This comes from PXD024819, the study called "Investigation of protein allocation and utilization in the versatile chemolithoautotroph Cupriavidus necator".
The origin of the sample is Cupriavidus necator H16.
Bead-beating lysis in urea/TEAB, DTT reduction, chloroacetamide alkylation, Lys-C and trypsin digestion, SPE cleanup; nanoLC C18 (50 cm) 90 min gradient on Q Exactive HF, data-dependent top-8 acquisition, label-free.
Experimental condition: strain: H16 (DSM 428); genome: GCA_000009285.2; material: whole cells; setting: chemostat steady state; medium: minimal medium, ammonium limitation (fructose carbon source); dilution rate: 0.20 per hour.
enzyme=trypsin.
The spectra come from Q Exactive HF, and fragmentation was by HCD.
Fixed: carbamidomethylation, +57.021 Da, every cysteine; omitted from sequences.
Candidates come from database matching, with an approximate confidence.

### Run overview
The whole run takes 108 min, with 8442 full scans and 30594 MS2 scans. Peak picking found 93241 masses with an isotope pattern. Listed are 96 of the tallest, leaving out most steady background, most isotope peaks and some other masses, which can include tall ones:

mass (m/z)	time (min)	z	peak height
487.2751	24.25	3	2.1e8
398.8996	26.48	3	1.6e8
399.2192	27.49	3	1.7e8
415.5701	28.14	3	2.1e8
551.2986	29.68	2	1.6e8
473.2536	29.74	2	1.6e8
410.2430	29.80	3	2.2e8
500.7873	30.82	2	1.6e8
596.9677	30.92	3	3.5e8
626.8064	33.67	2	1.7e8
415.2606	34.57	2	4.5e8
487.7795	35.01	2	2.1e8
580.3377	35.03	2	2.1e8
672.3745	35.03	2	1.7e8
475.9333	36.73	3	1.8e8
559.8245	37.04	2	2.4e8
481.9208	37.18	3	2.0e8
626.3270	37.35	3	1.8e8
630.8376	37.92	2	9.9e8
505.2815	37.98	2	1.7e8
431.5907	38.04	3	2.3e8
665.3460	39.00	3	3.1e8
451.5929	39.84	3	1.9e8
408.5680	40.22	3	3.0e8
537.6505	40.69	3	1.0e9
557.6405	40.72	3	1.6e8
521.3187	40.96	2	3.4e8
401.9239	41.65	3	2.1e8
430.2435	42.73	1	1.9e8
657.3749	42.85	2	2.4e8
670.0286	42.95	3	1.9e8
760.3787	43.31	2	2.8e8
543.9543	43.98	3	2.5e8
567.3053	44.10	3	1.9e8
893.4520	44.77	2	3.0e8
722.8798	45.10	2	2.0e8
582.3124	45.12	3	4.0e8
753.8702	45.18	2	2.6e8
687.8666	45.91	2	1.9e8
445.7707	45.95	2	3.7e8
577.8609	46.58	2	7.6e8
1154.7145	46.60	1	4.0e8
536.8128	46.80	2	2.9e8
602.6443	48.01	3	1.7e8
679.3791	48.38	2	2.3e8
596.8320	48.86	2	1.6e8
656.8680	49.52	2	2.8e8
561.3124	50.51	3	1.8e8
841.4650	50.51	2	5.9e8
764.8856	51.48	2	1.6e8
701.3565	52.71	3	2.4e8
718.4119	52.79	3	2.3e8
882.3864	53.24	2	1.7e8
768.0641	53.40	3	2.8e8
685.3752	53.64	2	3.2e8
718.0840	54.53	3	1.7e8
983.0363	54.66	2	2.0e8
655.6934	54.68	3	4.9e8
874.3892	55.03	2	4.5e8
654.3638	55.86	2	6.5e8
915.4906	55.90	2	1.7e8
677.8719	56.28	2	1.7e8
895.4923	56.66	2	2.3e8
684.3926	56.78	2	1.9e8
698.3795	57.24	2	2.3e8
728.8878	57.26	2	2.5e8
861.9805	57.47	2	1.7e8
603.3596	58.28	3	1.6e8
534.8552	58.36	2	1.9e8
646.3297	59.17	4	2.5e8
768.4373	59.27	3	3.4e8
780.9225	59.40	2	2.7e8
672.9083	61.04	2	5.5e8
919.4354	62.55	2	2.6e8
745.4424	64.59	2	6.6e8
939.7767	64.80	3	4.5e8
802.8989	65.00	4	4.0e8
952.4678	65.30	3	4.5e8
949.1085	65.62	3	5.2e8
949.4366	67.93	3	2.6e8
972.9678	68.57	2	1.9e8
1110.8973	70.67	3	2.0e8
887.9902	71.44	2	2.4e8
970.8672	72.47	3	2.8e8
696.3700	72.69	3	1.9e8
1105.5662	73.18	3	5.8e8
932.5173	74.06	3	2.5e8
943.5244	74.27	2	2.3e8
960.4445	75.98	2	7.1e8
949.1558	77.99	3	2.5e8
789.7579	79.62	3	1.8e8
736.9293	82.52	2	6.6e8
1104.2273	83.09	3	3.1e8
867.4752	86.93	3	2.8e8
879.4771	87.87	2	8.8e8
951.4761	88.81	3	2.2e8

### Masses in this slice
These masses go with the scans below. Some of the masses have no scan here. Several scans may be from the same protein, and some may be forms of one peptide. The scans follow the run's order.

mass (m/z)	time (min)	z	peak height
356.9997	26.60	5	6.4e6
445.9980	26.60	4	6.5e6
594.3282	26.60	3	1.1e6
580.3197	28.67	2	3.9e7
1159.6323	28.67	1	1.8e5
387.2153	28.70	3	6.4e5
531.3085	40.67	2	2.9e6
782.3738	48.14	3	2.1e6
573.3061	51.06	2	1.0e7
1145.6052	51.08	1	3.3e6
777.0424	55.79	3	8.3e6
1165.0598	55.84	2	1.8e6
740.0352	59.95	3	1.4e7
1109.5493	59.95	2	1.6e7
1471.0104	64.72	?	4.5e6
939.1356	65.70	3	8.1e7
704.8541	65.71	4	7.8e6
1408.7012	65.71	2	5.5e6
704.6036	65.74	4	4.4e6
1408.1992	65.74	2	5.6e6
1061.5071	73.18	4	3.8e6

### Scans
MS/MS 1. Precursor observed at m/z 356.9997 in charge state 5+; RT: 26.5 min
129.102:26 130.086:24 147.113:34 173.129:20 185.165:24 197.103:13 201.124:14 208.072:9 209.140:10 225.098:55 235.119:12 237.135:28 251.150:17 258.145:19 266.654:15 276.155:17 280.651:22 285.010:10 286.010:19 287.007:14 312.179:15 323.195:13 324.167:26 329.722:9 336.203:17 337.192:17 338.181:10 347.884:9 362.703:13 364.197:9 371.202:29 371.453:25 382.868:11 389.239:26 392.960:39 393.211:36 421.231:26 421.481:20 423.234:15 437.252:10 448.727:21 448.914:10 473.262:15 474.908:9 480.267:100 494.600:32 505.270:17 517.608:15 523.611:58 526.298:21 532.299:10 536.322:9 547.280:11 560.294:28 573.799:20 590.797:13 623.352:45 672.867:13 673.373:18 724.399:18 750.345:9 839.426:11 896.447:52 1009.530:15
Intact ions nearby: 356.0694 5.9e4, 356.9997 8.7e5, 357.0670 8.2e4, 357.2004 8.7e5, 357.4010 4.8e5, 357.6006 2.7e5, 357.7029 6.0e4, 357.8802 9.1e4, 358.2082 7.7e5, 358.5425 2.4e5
Marked peaks:
m/z 147.113: y1
m/z 276.155: y2
m/z 389.239: y3
m/z 526.298: y4
m/z 623.352: y5
m/z 312.179: y5^2+
m/z 724.399: y6
m/z 362.703: y6^2+
m/z 839.426: y7
m/z 896.447: y8
m/z 448.727: y8^2+
m/z 1009.530: y9
m/z 505.270: y9^2+
m/z 573.799: y10^2+
m/z 382.868: y10^3+
m/z 672.867: y12^2+
m/z 448.914: y12^3+
m/z 494.600: y13^3+
m/z 523.611: y14^3+
m/z 437.252: b4
m/z 536.322: b5
m/z 129.102: y1-18
m/z 130.086: y1-17
m/z 258.145: y2-18
m/z 185.165: a2
m/z 324.167: internal SHV
m/z 336.203: internal HVV
m/z 338.181: internal ISH
m/z 423.234: internal SHVV
m/z 473.262: internal HVVH
m/z 673.373: y12^2+ iso1
Interpretation: VISHVVHLGDTPHLEK (confidence 99%)

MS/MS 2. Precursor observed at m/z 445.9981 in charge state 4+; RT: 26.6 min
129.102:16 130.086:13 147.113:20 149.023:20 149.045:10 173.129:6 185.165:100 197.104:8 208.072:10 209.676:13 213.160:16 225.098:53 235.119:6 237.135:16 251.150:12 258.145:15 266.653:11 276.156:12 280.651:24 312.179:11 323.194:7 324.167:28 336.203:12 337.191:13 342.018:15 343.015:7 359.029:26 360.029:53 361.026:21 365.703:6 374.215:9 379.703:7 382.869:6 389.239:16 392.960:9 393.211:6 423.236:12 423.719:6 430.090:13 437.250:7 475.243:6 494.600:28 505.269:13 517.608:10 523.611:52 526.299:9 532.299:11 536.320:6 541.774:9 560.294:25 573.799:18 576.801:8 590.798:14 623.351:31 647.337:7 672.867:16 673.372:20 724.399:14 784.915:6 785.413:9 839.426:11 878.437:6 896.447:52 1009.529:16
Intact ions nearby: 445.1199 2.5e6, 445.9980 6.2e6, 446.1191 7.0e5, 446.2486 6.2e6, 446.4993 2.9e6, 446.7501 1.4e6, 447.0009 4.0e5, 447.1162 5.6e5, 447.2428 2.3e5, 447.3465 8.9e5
Same neutral mass as scan 1, at another charge and at about the same time. Shared peaks include that scan's y8, y9, y9^2+, y10^2+, y10^3+, y12^2+, y13^3+ and y14^3+.
Marked peaks:
m/z 147.113: y1
m/z 276.156: y2
m/z 389.239: y3
m/z 526.299: y4
m/z 623.351: y5
m/z 312.179: y5^2+
m/z 724.399: y6
m/z 839.426: y7
m/z 896.447: y8
m/z 1009.529: y9
m/z 505.269: y9^2+
m/z 573.799: y10^2+
m/z 382.869: y10^3+
m/z 672.867: y12^2+
m/z 494.600: y13^3+
m/z 784.915: y14^2+
m/z 523.611: y14^3+
m/z 392.960: y14^4+
m/z 213.160: b2
m/z 437.250: b4
m/z 536.320: b5
m/z 129.102: y1-18
m/z 130.086: y1-17
m/z 258.145: y2-18
m/z 878.437: y8-18
m/z 185.165: a2
m/z 197.104: internal SH-28
m/z 225.098: internal SH
m/z 235.119: internal PH
m/z 237.135: internal HV
m/z 251.150: internal HL
m/z 324.167: internal SHV
m/z 336.203: internal HVV
m/z 423.236: internal SHVV
m/z 393.211: y14^4+ iso1
m/z 673.372: y12^2+ iso1
m/z 785.413: y14^2+ iso1
Interpretation: VISHVVHLGDTPHLEK (confidence 99%)

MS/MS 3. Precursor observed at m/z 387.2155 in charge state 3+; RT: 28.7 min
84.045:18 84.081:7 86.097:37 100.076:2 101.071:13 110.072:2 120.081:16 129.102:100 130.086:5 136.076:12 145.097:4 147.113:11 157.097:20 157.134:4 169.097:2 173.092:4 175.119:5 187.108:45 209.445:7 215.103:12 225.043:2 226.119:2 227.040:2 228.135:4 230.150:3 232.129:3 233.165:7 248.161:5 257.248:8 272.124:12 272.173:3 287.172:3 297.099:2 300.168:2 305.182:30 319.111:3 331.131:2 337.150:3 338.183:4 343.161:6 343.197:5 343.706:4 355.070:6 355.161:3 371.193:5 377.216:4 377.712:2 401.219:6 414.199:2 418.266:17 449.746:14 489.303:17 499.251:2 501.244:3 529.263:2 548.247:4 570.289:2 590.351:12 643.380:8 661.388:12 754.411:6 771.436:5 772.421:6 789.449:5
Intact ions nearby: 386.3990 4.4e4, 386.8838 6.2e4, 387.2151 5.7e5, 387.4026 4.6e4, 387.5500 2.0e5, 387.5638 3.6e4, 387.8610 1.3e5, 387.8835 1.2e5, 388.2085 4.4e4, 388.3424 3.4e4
Marked peaks:
m/z 147.113: y1
m/z 248.161: y2
m/z 305.182: y3
m/z 418.266: y4
m/z 489.303: y5
m/z 590.351: y6
m/z 661.388: y7
m/z 789.449: y8
m/z 157.097: b2
m/z 272.124: b3
m/z 371.193: b4
m/z 499.251: b5
m/z 570.289: b6
m/z 130.086: y1-17
m/z 230.150: y2-18
m/z 287.172: y3-18
m/z 643.380: y7-18
m/z 771.436: y8-18
m/z 772.421: y8-17
m/z 129.102: a2
m/z 343.197: a4
m/z 145.097: internal AT-28
m/z 173.092: internal AT
m/z 187.108: internal VD-28
m/z 215.103: internal VD
m/z 228.135: internal VQ
m/z 343.161: internal DVQ
m/z 414.199: internal DVQA
m/z 84.045: immonium Q-17
m/z 84.081: immonium K-17
m/z 86.097: immonium L/I
m/z 101.071: immonium Q
Interpretation: GVDVQATAIGTK (confidence 99%)

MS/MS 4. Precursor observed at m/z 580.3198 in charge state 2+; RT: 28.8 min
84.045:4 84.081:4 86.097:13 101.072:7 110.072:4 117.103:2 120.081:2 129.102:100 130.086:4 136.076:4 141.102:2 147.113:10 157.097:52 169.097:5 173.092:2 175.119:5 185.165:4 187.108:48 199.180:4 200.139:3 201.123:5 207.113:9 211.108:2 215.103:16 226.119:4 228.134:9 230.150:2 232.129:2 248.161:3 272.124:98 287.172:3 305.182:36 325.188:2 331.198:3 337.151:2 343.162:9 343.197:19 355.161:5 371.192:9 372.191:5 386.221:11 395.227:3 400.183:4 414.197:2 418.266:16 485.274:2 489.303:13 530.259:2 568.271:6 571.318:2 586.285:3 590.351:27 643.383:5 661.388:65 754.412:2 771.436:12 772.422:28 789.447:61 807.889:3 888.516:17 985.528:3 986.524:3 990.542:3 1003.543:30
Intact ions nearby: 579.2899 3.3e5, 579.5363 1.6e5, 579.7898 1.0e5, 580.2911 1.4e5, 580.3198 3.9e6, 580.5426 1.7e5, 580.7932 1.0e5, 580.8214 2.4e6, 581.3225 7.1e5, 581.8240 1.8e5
Same neutral mass as scan 3, at another charge and at about the same time. Shared peaks include scan 3's y1, y2, y3, y4, y5, y6, y7 and y8.
Marked peaks:
m/z 147.113: y1
m/z 248.161: y2
m/z 305.182: y3
m/z 418.266: y4
m/z 489.303: y5
m/z 590.351: y6
m/z 661.388: y7
m/z 331.198: y7^2+
m/z 789.447: y8
m/z 395.227: y8^2+
m/z 888.516: y9
m/z 1003.543: y10
m/z 157.097: b2
m/z 272.124: b3
m/z 371.192: b4
m/z 130.086: y1-17
m/z 230.150: y2-18
m/z 287.172: y3-18
m/z 643.383: y7-18
m/z 771.436: y8-18
m/z 772.422: y8-17
m/z 386.221: y8-18^2+
m/z 985.528: y10-18
m/z 986.524: y10-17
m/z 129.102: a2
m/z 343.197: a4
m/z 571.318: precursor-18^2+
m/z 173.092: internal AT
m/z 187.108: internal VD-28
m/z 200.139: internal VQ-28
m/z 215.103: internal VD
m/z 228.134: internal VQ
m/z 343.162: internal DVQ
m/z 372.191: internal QATA
m/z 414.197: internal DVQA
m/z 84.045: immonium Q-17
m/z 84.081: immonium K-17
m/z 86.097: immonium L/I
m/z 101.072: immonium Q
Interpretation: GVDVQATAIGTK (confidence 99%)

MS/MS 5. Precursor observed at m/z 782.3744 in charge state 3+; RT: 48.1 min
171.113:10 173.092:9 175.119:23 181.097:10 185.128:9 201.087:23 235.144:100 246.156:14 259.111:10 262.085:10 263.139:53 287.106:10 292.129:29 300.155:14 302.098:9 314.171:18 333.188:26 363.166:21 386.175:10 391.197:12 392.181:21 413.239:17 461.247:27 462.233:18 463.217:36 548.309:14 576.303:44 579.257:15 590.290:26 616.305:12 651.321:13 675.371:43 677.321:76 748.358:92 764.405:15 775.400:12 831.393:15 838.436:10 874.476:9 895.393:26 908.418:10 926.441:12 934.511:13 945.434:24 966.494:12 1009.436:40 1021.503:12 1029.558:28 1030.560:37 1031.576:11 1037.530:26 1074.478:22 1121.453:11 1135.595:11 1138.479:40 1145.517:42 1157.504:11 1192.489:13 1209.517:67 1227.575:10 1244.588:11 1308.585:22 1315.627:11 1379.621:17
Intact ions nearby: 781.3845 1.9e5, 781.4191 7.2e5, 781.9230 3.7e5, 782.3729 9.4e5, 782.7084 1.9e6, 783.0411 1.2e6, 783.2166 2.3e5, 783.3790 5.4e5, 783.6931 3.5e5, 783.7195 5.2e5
Marked peaks:
m/z 175.119: y1
m/z 246.156: y2
m/z 333.188: y3
m/z 461.247: y4
m/z 590.290: y5
m/z 677.321: y6
m/z 748.358: y7
m/z 895.393: y8
m/z 1009.436: y9
m/z 1138.479: y10
m/z 1209.517: y11
m/z 1308.585: y12
m/z 1379.621: y13
m/z 263.139: b2
m/z 392.181: b3
m/z 463.217: b4
m/z 576.303: b5
m/z 675.371: b6
m/z 838.436: b7
m/z 966.494: b8
m/z 1037.530: b9
m/z 831.393: y8-64
m/z 945.434: y9-64
m/z 1074.478: y10-64
m/z 1121.453: y10-17
m/z 1145.517: y11-64
m/z 1192.489: y11-17
m/z 1244.588: y12-64
m/z 1315.627: y13-64
m/z 235.144: a2
m/z 548.309: a5
m/z 171.113: internal AV
m/z 173.092: internal EA-28
m/z 185.128: internal AL
m/z 201.087: internal EA
m/z 262.085: internal NM[Oxidation]
m/z 292.129: internal YQ
m/z 300.155: internal VEA
m/z 314.171: internal EAL
m/z 363.166: internal YQA
m/z 391.197: internal VYQ
m/z 413.239: internal VEAL
m/z 462.233: internal VYQA
Interpretation: YVEALVYQAVAENM[Oxidation]ASEQSAR (confidence 99%)

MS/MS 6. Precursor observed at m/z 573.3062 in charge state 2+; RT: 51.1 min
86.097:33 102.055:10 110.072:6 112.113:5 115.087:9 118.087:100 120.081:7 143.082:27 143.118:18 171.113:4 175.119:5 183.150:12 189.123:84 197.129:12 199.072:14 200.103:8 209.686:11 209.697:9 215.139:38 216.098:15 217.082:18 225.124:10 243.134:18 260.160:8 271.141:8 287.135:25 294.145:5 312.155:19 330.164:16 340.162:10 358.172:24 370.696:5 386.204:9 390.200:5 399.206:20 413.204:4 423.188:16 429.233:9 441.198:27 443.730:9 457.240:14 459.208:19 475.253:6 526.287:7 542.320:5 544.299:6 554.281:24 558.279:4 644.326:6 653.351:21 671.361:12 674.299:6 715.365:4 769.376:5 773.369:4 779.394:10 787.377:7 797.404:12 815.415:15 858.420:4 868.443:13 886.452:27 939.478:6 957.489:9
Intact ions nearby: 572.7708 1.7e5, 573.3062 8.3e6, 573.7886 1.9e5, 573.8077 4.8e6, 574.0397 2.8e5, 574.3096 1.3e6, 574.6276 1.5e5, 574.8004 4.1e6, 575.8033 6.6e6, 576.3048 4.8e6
Marked peaks:
m/z 118.087: y1
m/z 189.123: y2
m/z 260.160: y3
m/z 475.253: y6
m/z 243.134: b2
m/z 330.164: b3
m/z 459.208: b4
m/z 671.361: b6
m/z 815.415: b8
m/z 886.452: b9
m/z 957.489: b10
m/z 171.113: y2-18
m/z 457.240: y6-18
m/z 225.124: b2-18
m/z 312.155: b3-18
m/z 441.198: b4-18
m/z 554.281: b5-18
m/z 653.351: b6-18
m/z 797.404: b8-18
m/z 868.443: b9-18
m/z 939.478: b10-18
m/z 102.055: a1
m/z 215.139: a2
m/z 115.087: internal AA-28
m/z 143.082: internal AA
m/z 199.072: internal SE-18
m/z 200.103: internal GAA
m/z 216.098: internal SGA
m/z 217.082: internal SE
m/z 271.141: internal GAAA
m/z 287.135: internal SGAA
m/z 429.233: internal SEIV
m/z 86.097: immonium L/I
Interpretation: ELSEIVSGAAAV (confidence 99%)

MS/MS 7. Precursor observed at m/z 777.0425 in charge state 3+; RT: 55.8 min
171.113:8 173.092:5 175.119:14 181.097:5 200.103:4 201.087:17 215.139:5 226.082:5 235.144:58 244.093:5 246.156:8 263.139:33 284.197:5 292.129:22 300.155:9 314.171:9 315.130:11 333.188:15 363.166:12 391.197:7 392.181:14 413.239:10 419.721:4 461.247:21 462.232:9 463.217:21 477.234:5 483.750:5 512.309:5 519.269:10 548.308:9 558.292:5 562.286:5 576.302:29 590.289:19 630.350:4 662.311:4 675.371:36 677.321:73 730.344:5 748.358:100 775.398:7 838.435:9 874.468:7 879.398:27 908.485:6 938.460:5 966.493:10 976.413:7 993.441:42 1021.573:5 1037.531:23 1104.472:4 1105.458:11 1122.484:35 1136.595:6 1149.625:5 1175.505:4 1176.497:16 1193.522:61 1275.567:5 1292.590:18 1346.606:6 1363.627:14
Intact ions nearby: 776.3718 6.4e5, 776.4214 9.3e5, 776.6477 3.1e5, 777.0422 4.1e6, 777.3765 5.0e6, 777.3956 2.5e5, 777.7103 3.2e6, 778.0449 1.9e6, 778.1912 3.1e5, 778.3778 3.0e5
Against scan 5, the neutral mass is about 16.00 Da lighter. The peaks in common include that scan's b9, y1, y2, y3, y4, y5, y6 and y7. Moved by the same mass: that scan's y8 to 879.398, y9 to 993.441, y10 to 1122.484, y11 to 1193.522, y12 to 1292.590.
Marked peaks:
m/z 175.119: y1
m/z 246.156: y2
m/z 333.188: y3
m/z 461.247: y4
m/z 590.289: y5
m/z 677.321: y6
m/z 748.358: y7
m/z 879.398: y8
m/z 993.441: y9
m/z 1122.484: y10
m/z 1193.522: y11
m/z 1292.590: y12
m/z 1363.627: y13
m/z 263.139: b2
m/z 392.181: b3
m/z 463.217: b4
m/z 576.302: b5
m/z 675.371: b6
m/z 838.435: b7
m/z 966.493: b8
m/z 1037.531: b9
m/z 1136.595: b10
m/z 730.344: y7-18
m/z 976.413: y9-17
m/z 1104.472: y10-18
m/z 1105.458: y10-17
m/z 1175.505: y11-18
m/z 1176.497: y11-17
m/z 1275.567: y12-17
m/z 1346.606: y13-17
m/z 558.292: b5-18
m/z 235.144: a2
m/z 548.308: a5
m/z 171.113: internal AV
m/z 173.092: internal EA-28
m/z 200.103: internal QA
m/z 201.087: internal EA
m/z 226.082: internal EN-18
m/z 244.093: internal EN
m/z 284.197: internal ALV
m/z 292.129: internal YQ
m/z 300.155: internal VEA
m/z 314.171: internal EAL
m/z 315.130: internal AEN
m/z 363.166: internal YQA
m/z 391.197: internal VYQ
m/z 413.239: internal VEAL
m/z 462.232: internal VYQA
Interpretation: YVEALVYQAVAENMASEQSAR (confidence 99%)

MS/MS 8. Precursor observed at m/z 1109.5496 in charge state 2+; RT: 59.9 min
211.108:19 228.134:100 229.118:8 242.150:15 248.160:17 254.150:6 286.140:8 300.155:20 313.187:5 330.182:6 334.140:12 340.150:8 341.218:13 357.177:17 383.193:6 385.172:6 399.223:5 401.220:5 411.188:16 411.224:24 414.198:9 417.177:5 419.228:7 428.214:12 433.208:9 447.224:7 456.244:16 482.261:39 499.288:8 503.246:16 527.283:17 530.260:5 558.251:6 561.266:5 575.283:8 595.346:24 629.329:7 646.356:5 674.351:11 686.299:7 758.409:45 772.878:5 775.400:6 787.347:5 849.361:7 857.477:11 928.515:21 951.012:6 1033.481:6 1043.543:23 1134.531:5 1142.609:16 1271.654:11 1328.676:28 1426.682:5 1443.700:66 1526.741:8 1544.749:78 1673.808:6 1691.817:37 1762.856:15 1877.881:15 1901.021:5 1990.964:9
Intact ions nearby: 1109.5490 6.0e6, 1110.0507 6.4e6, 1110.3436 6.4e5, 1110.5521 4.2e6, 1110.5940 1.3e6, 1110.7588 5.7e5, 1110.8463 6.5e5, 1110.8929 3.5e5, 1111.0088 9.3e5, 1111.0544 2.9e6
Marked peaks:
m/z 248.160: y2
m/z 411.224: y3
m/z 482.261: y4
m/z 595.346: y5
m/z 758.409: y6
m/z 857.477: y7
m/z 928.515: y8
m/z 1043.543: y9
m/z 1142.609: y10
m/z 1271.654: y11
m/z 1328.676: y12
m/z 1443.700: y13
m/z 1544.749: y14
m/z 772.878: y14^2+
m/z 1691.817: y15
m/z 1762.856: y16
m/z 1877.881: y17
m/z 1990.964: y18
m/z 228.134: b2
m/z 341.218: b3
m/z 456.244: b4
m/z 527.283: b5
m/z 674.351: b6
m/z 775.400: b7
m/z 1426.682: y13-17
m/z 1526.741: y14-18
m/z 1673.808: y15-18
m/z 211.108: b2-17
m/z 499.288: a5
m/z 646.356: a6
m/z 229.118: internal LD
m/z 242.150: internal QL
m/z 286.140: internal GEV
m/z 300.155: internal LDA
m/z 334.140: internal DAF
m/z 357.177: internal QLD
m/z 428.214: internal QLDA
m/z 447.224: internal LDAF
Interpretation: VQLDAFTN[Deamidated]GEVDAVYLAYTK (confidence 60%); or VQLDAFTN[Deamidated]GEVDAVYIAYTK (confidence 35%)
Mass alone cannot separate the I and L versions.

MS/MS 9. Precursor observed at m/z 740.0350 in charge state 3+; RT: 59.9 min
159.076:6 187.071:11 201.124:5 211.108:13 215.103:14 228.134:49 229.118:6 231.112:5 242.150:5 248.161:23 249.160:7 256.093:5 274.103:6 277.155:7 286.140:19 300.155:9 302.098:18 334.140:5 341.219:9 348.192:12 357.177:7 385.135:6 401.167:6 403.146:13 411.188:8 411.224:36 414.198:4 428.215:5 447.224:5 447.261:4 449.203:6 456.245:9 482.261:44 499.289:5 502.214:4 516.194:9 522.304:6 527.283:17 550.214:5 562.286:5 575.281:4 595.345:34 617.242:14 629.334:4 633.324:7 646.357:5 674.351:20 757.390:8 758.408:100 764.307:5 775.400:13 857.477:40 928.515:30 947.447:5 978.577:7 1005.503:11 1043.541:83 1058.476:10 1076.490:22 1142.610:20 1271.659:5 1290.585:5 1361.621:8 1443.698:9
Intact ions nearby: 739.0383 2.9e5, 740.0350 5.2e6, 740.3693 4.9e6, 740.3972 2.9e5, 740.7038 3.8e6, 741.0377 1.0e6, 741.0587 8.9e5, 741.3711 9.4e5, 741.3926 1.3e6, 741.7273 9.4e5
Marked peaks:
m/z 248.161: y2
m/z 411.224: y3
m/z 482.261: y4
m/z 595.345: y5
m/z 758.408: y6
m/z 857.477: y7
m/z 928.515: y8
m/z 1043.541: y9
m/z 1142.610: y10
m/z 1271.659: y11
m/z 1443.698: y13
m/z 228.134: b2
m/z 341.219: b3
m/z 456.245: b4
m/z 527.283: b5
m/z 674.351: b6
m/z 775.400: b7
m/z 947.447: b9
m/z 1076.490: b10
m/z 1290.585: b12
m/z 1361.621: b13
m/z 211.108: b2-17
m/z 757.390: b7-18
m/z 1058.476: b10-18
m/z 499.289: a5
m/z 646.357: a6
m/z 159.076: internal DA-28
m/z 187.071: internal DA
m/z 201.124: internal LD-28
m/z 215.103: internal VD
m/z 229.118: internal LD
m/z 242.150: internal QL
m/z 249.160: internal YL-28
m/z 256.093: internal TN[Deamidated]G-18
m/z 274.103: internal TN[Deamidated]G
m/z 277.155: internal YL
m/z 286.140: internal GEV
m/z 300.155: internal LDA
m/z 302.098: internal N[Deamidated]GE
m/z 334.140: internal DAF
m/z 348.192: internal YLA
m/z 357.177: internal QLD
m/z 401.167: internal N[Deamidated]GEV
m/z 403.146: internal TN[Deamidated]GE
m/z 428.215: internal QLDA
m/z 447.224: internal LDAF
m/z 447.261: internal AVYL
m/z 449.203: internal DAVY
Interpretation: VQLDAFTN[Deamidated]GEVDAVYLAYTK (confidence 60%); or VQLDAFTN[Deamidated]GEVDAVYIAYTK (confidence 35%)
Mass alone cannot separate the I and L versions.

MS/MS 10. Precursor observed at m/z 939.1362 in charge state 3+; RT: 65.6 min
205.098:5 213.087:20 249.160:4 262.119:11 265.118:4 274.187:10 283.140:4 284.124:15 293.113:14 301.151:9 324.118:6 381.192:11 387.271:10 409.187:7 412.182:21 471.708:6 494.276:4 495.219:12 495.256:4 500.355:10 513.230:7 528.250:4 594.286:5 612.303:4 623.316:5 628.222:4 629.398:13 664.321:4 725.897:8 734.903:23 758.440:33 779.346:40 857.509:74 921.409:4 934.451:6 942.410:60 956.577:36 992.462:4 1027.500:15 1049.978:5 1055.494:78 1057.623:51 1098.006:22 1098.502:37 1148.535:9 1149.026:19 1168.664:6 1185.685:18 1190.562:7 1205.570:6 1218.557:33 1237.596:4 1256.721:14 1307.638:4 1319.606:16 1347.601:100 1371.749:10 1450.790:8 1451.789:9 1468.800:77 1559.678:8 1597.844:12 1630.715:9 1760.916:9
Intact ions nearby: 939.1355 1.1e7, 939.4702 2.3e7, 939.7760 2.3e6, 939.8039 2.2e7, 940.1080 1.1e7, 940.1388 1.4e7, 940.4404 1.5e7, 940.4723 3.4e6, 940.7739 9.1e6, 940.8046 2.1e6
Marked peaks:
m/z 274.187: y2
m/z 387.271: y3
m/z 500.355: y4
m/z 629.398: y5
m/z 758.440: y6
m/z 857.509: y7
m/z 956.577: y8
m/z 1057.623: y9
m/z 1185.685: y10
m/z 1256.721: y11
m/z 1371.749: y12
m/z 1468.800: y13
m/z 734.903: y13^2+
m/z 1597.844: y14
m/z 1760.916: y15
m/z 664.321: b5
m/z 779.346: b6
m/z 942.410: b7
m/z 471.708: b7^2+
m/z 1055.494: b8
m/z 528.250: b8^2+
m/z 1218.557: b9
m/z 1347.601: b10
m/z 1559.678: b12
m/z 1630.715: b13
m/z 1168.664: y10-17
m/z 1450.790: y13-18
m/z 725.897: y13-18^2+
m/z 921.409: b15-18^2+
m/z 1027.500: a8
m/z 1190.562: a9
m/z 1319.606: a10
m/z 213.087: internal PD
m/z 265.118: internal YE-28
m/z 283.140: internal AQT-18
m/z 284.124: internal PDA
m/z 293.113: internal YE
m/z 301.151: internal AQT
m/z 412.182: internal PDAQ
m/z 513.230: internal PDAQT
m/z 612.303: internal PDAQTV
m/z 1451.789: y13-18 iso1
Interpretation: RAYSWDYIYEPDAQTVVEELLVR (confidence 99%)
Probably co-isolated: GFGFITPDDGGADLFAHFSEIQGSGFK [z=3] - b2 205.098, b3 262.119, b4 409.187, y5 495.256, b6 623.316, y12 1307.638

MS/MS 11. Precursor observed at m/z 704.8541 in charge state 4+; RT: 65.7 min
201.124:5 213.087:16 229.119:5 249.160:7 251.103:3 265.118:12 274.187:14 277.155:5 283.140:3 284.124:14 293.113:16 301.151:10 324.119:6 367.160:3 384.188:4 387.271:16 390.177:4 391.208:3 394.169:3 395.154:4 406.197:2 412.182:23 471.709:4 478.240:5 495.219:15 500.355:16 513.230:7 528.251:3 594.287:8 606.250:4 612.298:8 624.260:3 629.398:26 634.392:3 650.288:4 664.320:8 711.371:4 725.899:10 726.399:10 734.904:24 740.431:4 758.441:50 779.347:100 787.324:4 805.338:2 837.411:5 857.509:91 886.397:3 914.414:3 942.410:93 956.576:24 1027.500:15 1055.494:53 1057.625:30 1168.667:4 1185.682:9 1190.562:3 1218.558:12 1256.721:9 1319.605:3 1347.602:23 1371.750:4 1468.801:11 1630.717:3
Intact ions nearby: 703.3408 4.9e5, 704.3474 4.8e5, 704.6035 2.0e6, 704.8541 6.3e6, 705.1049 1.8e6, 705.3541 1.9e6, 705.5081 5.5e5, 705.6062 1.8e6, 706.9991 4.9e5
Marked peaks:
m/z 274.187: y2
m/z 387.271: y3
m/z 500.355: y4
m/z 629.398: y5
m/z 758.441: y6
m/z 857.509: y7
m/z 956.576: y8
m/z 1057.625: y9
m/z 1185.682: y10
m/z 1256.721: y11
m/z 1371.750: y12
m/z 1468.801: y13
m/z 734.904: y13^2+
m/z 391.208: b3
m/z 478.240: b4
m/z 664.320: b5
m/z 779.347: b6
m/z 390.177: b6^2+
m/z 942.410: b7
m/z 471.709: b7^2+
m/z 1055.494: b8
m/z 528.251: b8^2+
m/z 1218.558: b9
m/z 1347.602: b10
m/z 1630.717: b13
m/z 740.431: y6-18
m/z 1168.667: y10-17
m/z 725.899: y13-18^2+
m/z 914.414: a7
m/z 1027.500: a8
m/z 1190.562: a9
m/z 1319.605: a10
m/z 201.124: internal TV
m/z 213.087: internal PD
m/z 229.119: internal VE
m/z 249.160: internal YI-28
m/z 251.103: internal YS
m/z 265.118: internal YE-28
m/z 277.155: internal YI
m/z 283.140: internal AQT-18
m/z 284.124: internal PDA
m/z 293.113: internal YE
m/z 301.151: internal AQT
m/z 406.197: internal IYE
m/z 412.182: internal PDAQ
m/z 513.230: internal PDAQT
m/z 612.298: internal PDAQTV
m/z 726.399: y13-18^2+ iso1
Interpretation: RAYSWDYIYEPDAQTVVEELLVR picked at isotope +1 (confidence 99%)

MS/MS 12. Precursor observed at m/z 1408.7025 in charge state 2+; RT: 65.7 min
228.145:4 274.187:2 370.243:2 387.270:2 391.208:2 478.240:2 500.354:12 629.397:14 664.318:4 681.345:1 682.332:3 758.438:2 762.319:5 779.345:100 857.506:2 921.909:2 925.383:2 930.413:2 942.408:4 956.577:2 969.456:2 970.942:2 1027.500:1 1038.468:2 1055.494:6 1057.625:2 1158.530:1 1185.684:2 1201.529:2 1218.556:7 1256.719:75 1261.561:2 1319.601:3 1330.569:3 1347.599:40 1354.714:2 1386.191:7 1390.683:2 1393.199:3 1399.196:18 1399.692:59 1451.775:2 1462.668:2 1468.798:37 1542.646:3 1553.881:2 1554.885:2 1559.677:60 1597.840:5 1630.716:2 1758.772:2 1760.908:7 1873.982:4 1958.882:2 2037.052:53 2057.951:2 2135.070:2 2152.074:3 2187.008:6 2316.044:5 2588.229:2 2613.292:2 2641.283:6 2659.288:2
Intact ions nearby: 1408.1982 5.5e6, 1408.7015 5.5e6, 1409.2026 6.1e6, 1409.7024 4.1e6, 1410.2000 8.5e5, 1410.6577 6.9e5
Marked peaks:
m/z 274.187: y2
m/z 387.270: y3
m/z 500.354: y4
m/z 629.397: y5
m/z 758.438: y6
m/z 857.506: y7
m/z 956.577: y8
m/z 1057.625: y9
m/z 1185.684: y10
m/z 1256.719: y11
m/z 1468.798: y13
m/z 1597.840: y14
m/z 1760.908: y15
m/z 1873.982: y16
m/z 2037.052: y17
m/z 2152.074: y18
m/z 2588.229: y21
m/z 2659.288: y22
m/z 228.145: b2
m/z 391.208: b3
m/z 478.240: b4
m/z 664.318: b5
m/z 779.345: b6
m/z 942.408: b7
m/z 1055.494: b8
m/z 1218.556: b9
m/z 1347.599: b10
m/z 1559.677: b12
m/z 1630.716: b13
m/z 1758.772: b14
m/z 930.413: b15^2+
m/z 1958.882: b16
m/z 2057.951: b17
m/z 2187.008: b18
m/z 2316.044: b19
m/z 1158.530: b19^2+
m/z 2641.283: b22
m/z 370.243: y3-17
m/z 1354.714: y12-17
m/z 1451.775: y13-17
m/z 762.319: b6-17
m/z 925.383: b7-17
m/z 1038.468: b8-17
m/z 1201.529: b9-17
m/z 1330.569: b10-17
m/z 1542.646: b12-17
m/z 970.942: b16-18^2+
m/z 1027.500: a8
m/z 1319.601: a10
m/z 2613.292: a22
m/z 1399.196: precursor-18^2+
m/z 1399.692: precursor-17^2+
Interpretation: RAYSWDYIYEPDAQTVVEELLVR picked at isotope +1 (confidence 99%)

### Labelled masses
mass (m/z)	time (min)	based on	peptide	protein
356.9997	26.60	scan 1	VISHVVHLGDTPHLEK	atpG
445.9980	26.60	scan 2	VISHVVHLGDTPHLEK	atpG
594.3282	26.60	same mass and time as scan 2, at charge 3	VISHVVHLGDTPHLEK	atpG
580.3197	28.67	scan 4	GVDVQATAIGTK	atpG
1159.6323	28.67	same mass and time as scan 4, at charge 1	GVDVQATAIGTK	atpG
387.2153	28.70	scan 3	GVDVQATAIGTK	atpG
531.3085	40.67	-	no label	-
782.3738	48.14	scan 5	YVEALVYQAVAENM[Oxidation]ASEQSAR	atpG
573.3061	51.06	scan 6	ELSEIVSGAAAV	atpG
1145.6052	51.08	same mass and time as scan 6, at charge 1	ELSEIVSGAAAV	atpG
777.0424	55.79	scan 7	YVEALVYQAVAENMASEQSAR	atpG
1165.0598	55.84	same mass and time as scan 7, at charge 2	YVEALVYQAVAENMASEQSAR	atpG
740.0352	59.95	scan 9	VQLDAFTN[Deamidated]GEVDAVYLAYTK (I or L uncertain)	atpG
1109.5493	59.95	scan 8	VQLDAFTN[Deamidated]GEVDAVYLAYTK (I or L uncertain)	atpG
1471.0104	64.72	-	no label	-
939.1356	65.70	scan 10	RAYSWDYIYEPDAQTVVEELLVR	atpG
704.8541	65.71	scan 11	RAYSWDYIYEPDAQTVVEELLVR picked at isotope +1	atpG
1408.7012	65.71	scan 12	RAYSWDYIYEPDAQTVVEELLVR picked at isotope +1	atpG
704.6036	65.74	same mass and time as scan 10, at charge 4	RAYSWDYIYEPDAQTVVEELLVR	atpG
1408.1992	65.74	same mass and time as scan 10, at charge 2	RAYSWDYIYEPDAQTVVEELLVR	atpG
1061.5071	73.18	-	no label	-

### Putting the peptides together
- Scans 1, 2, 3, 4, 5, 6, 7, 8, 9, 10, 11 and 12: 6 peptides of ATP synthase gamma chain (atpG, Q0K5M6). These scans cover residues 110-121, 133-148, 155-174, 204-247 and 280-291 of its 291 residues.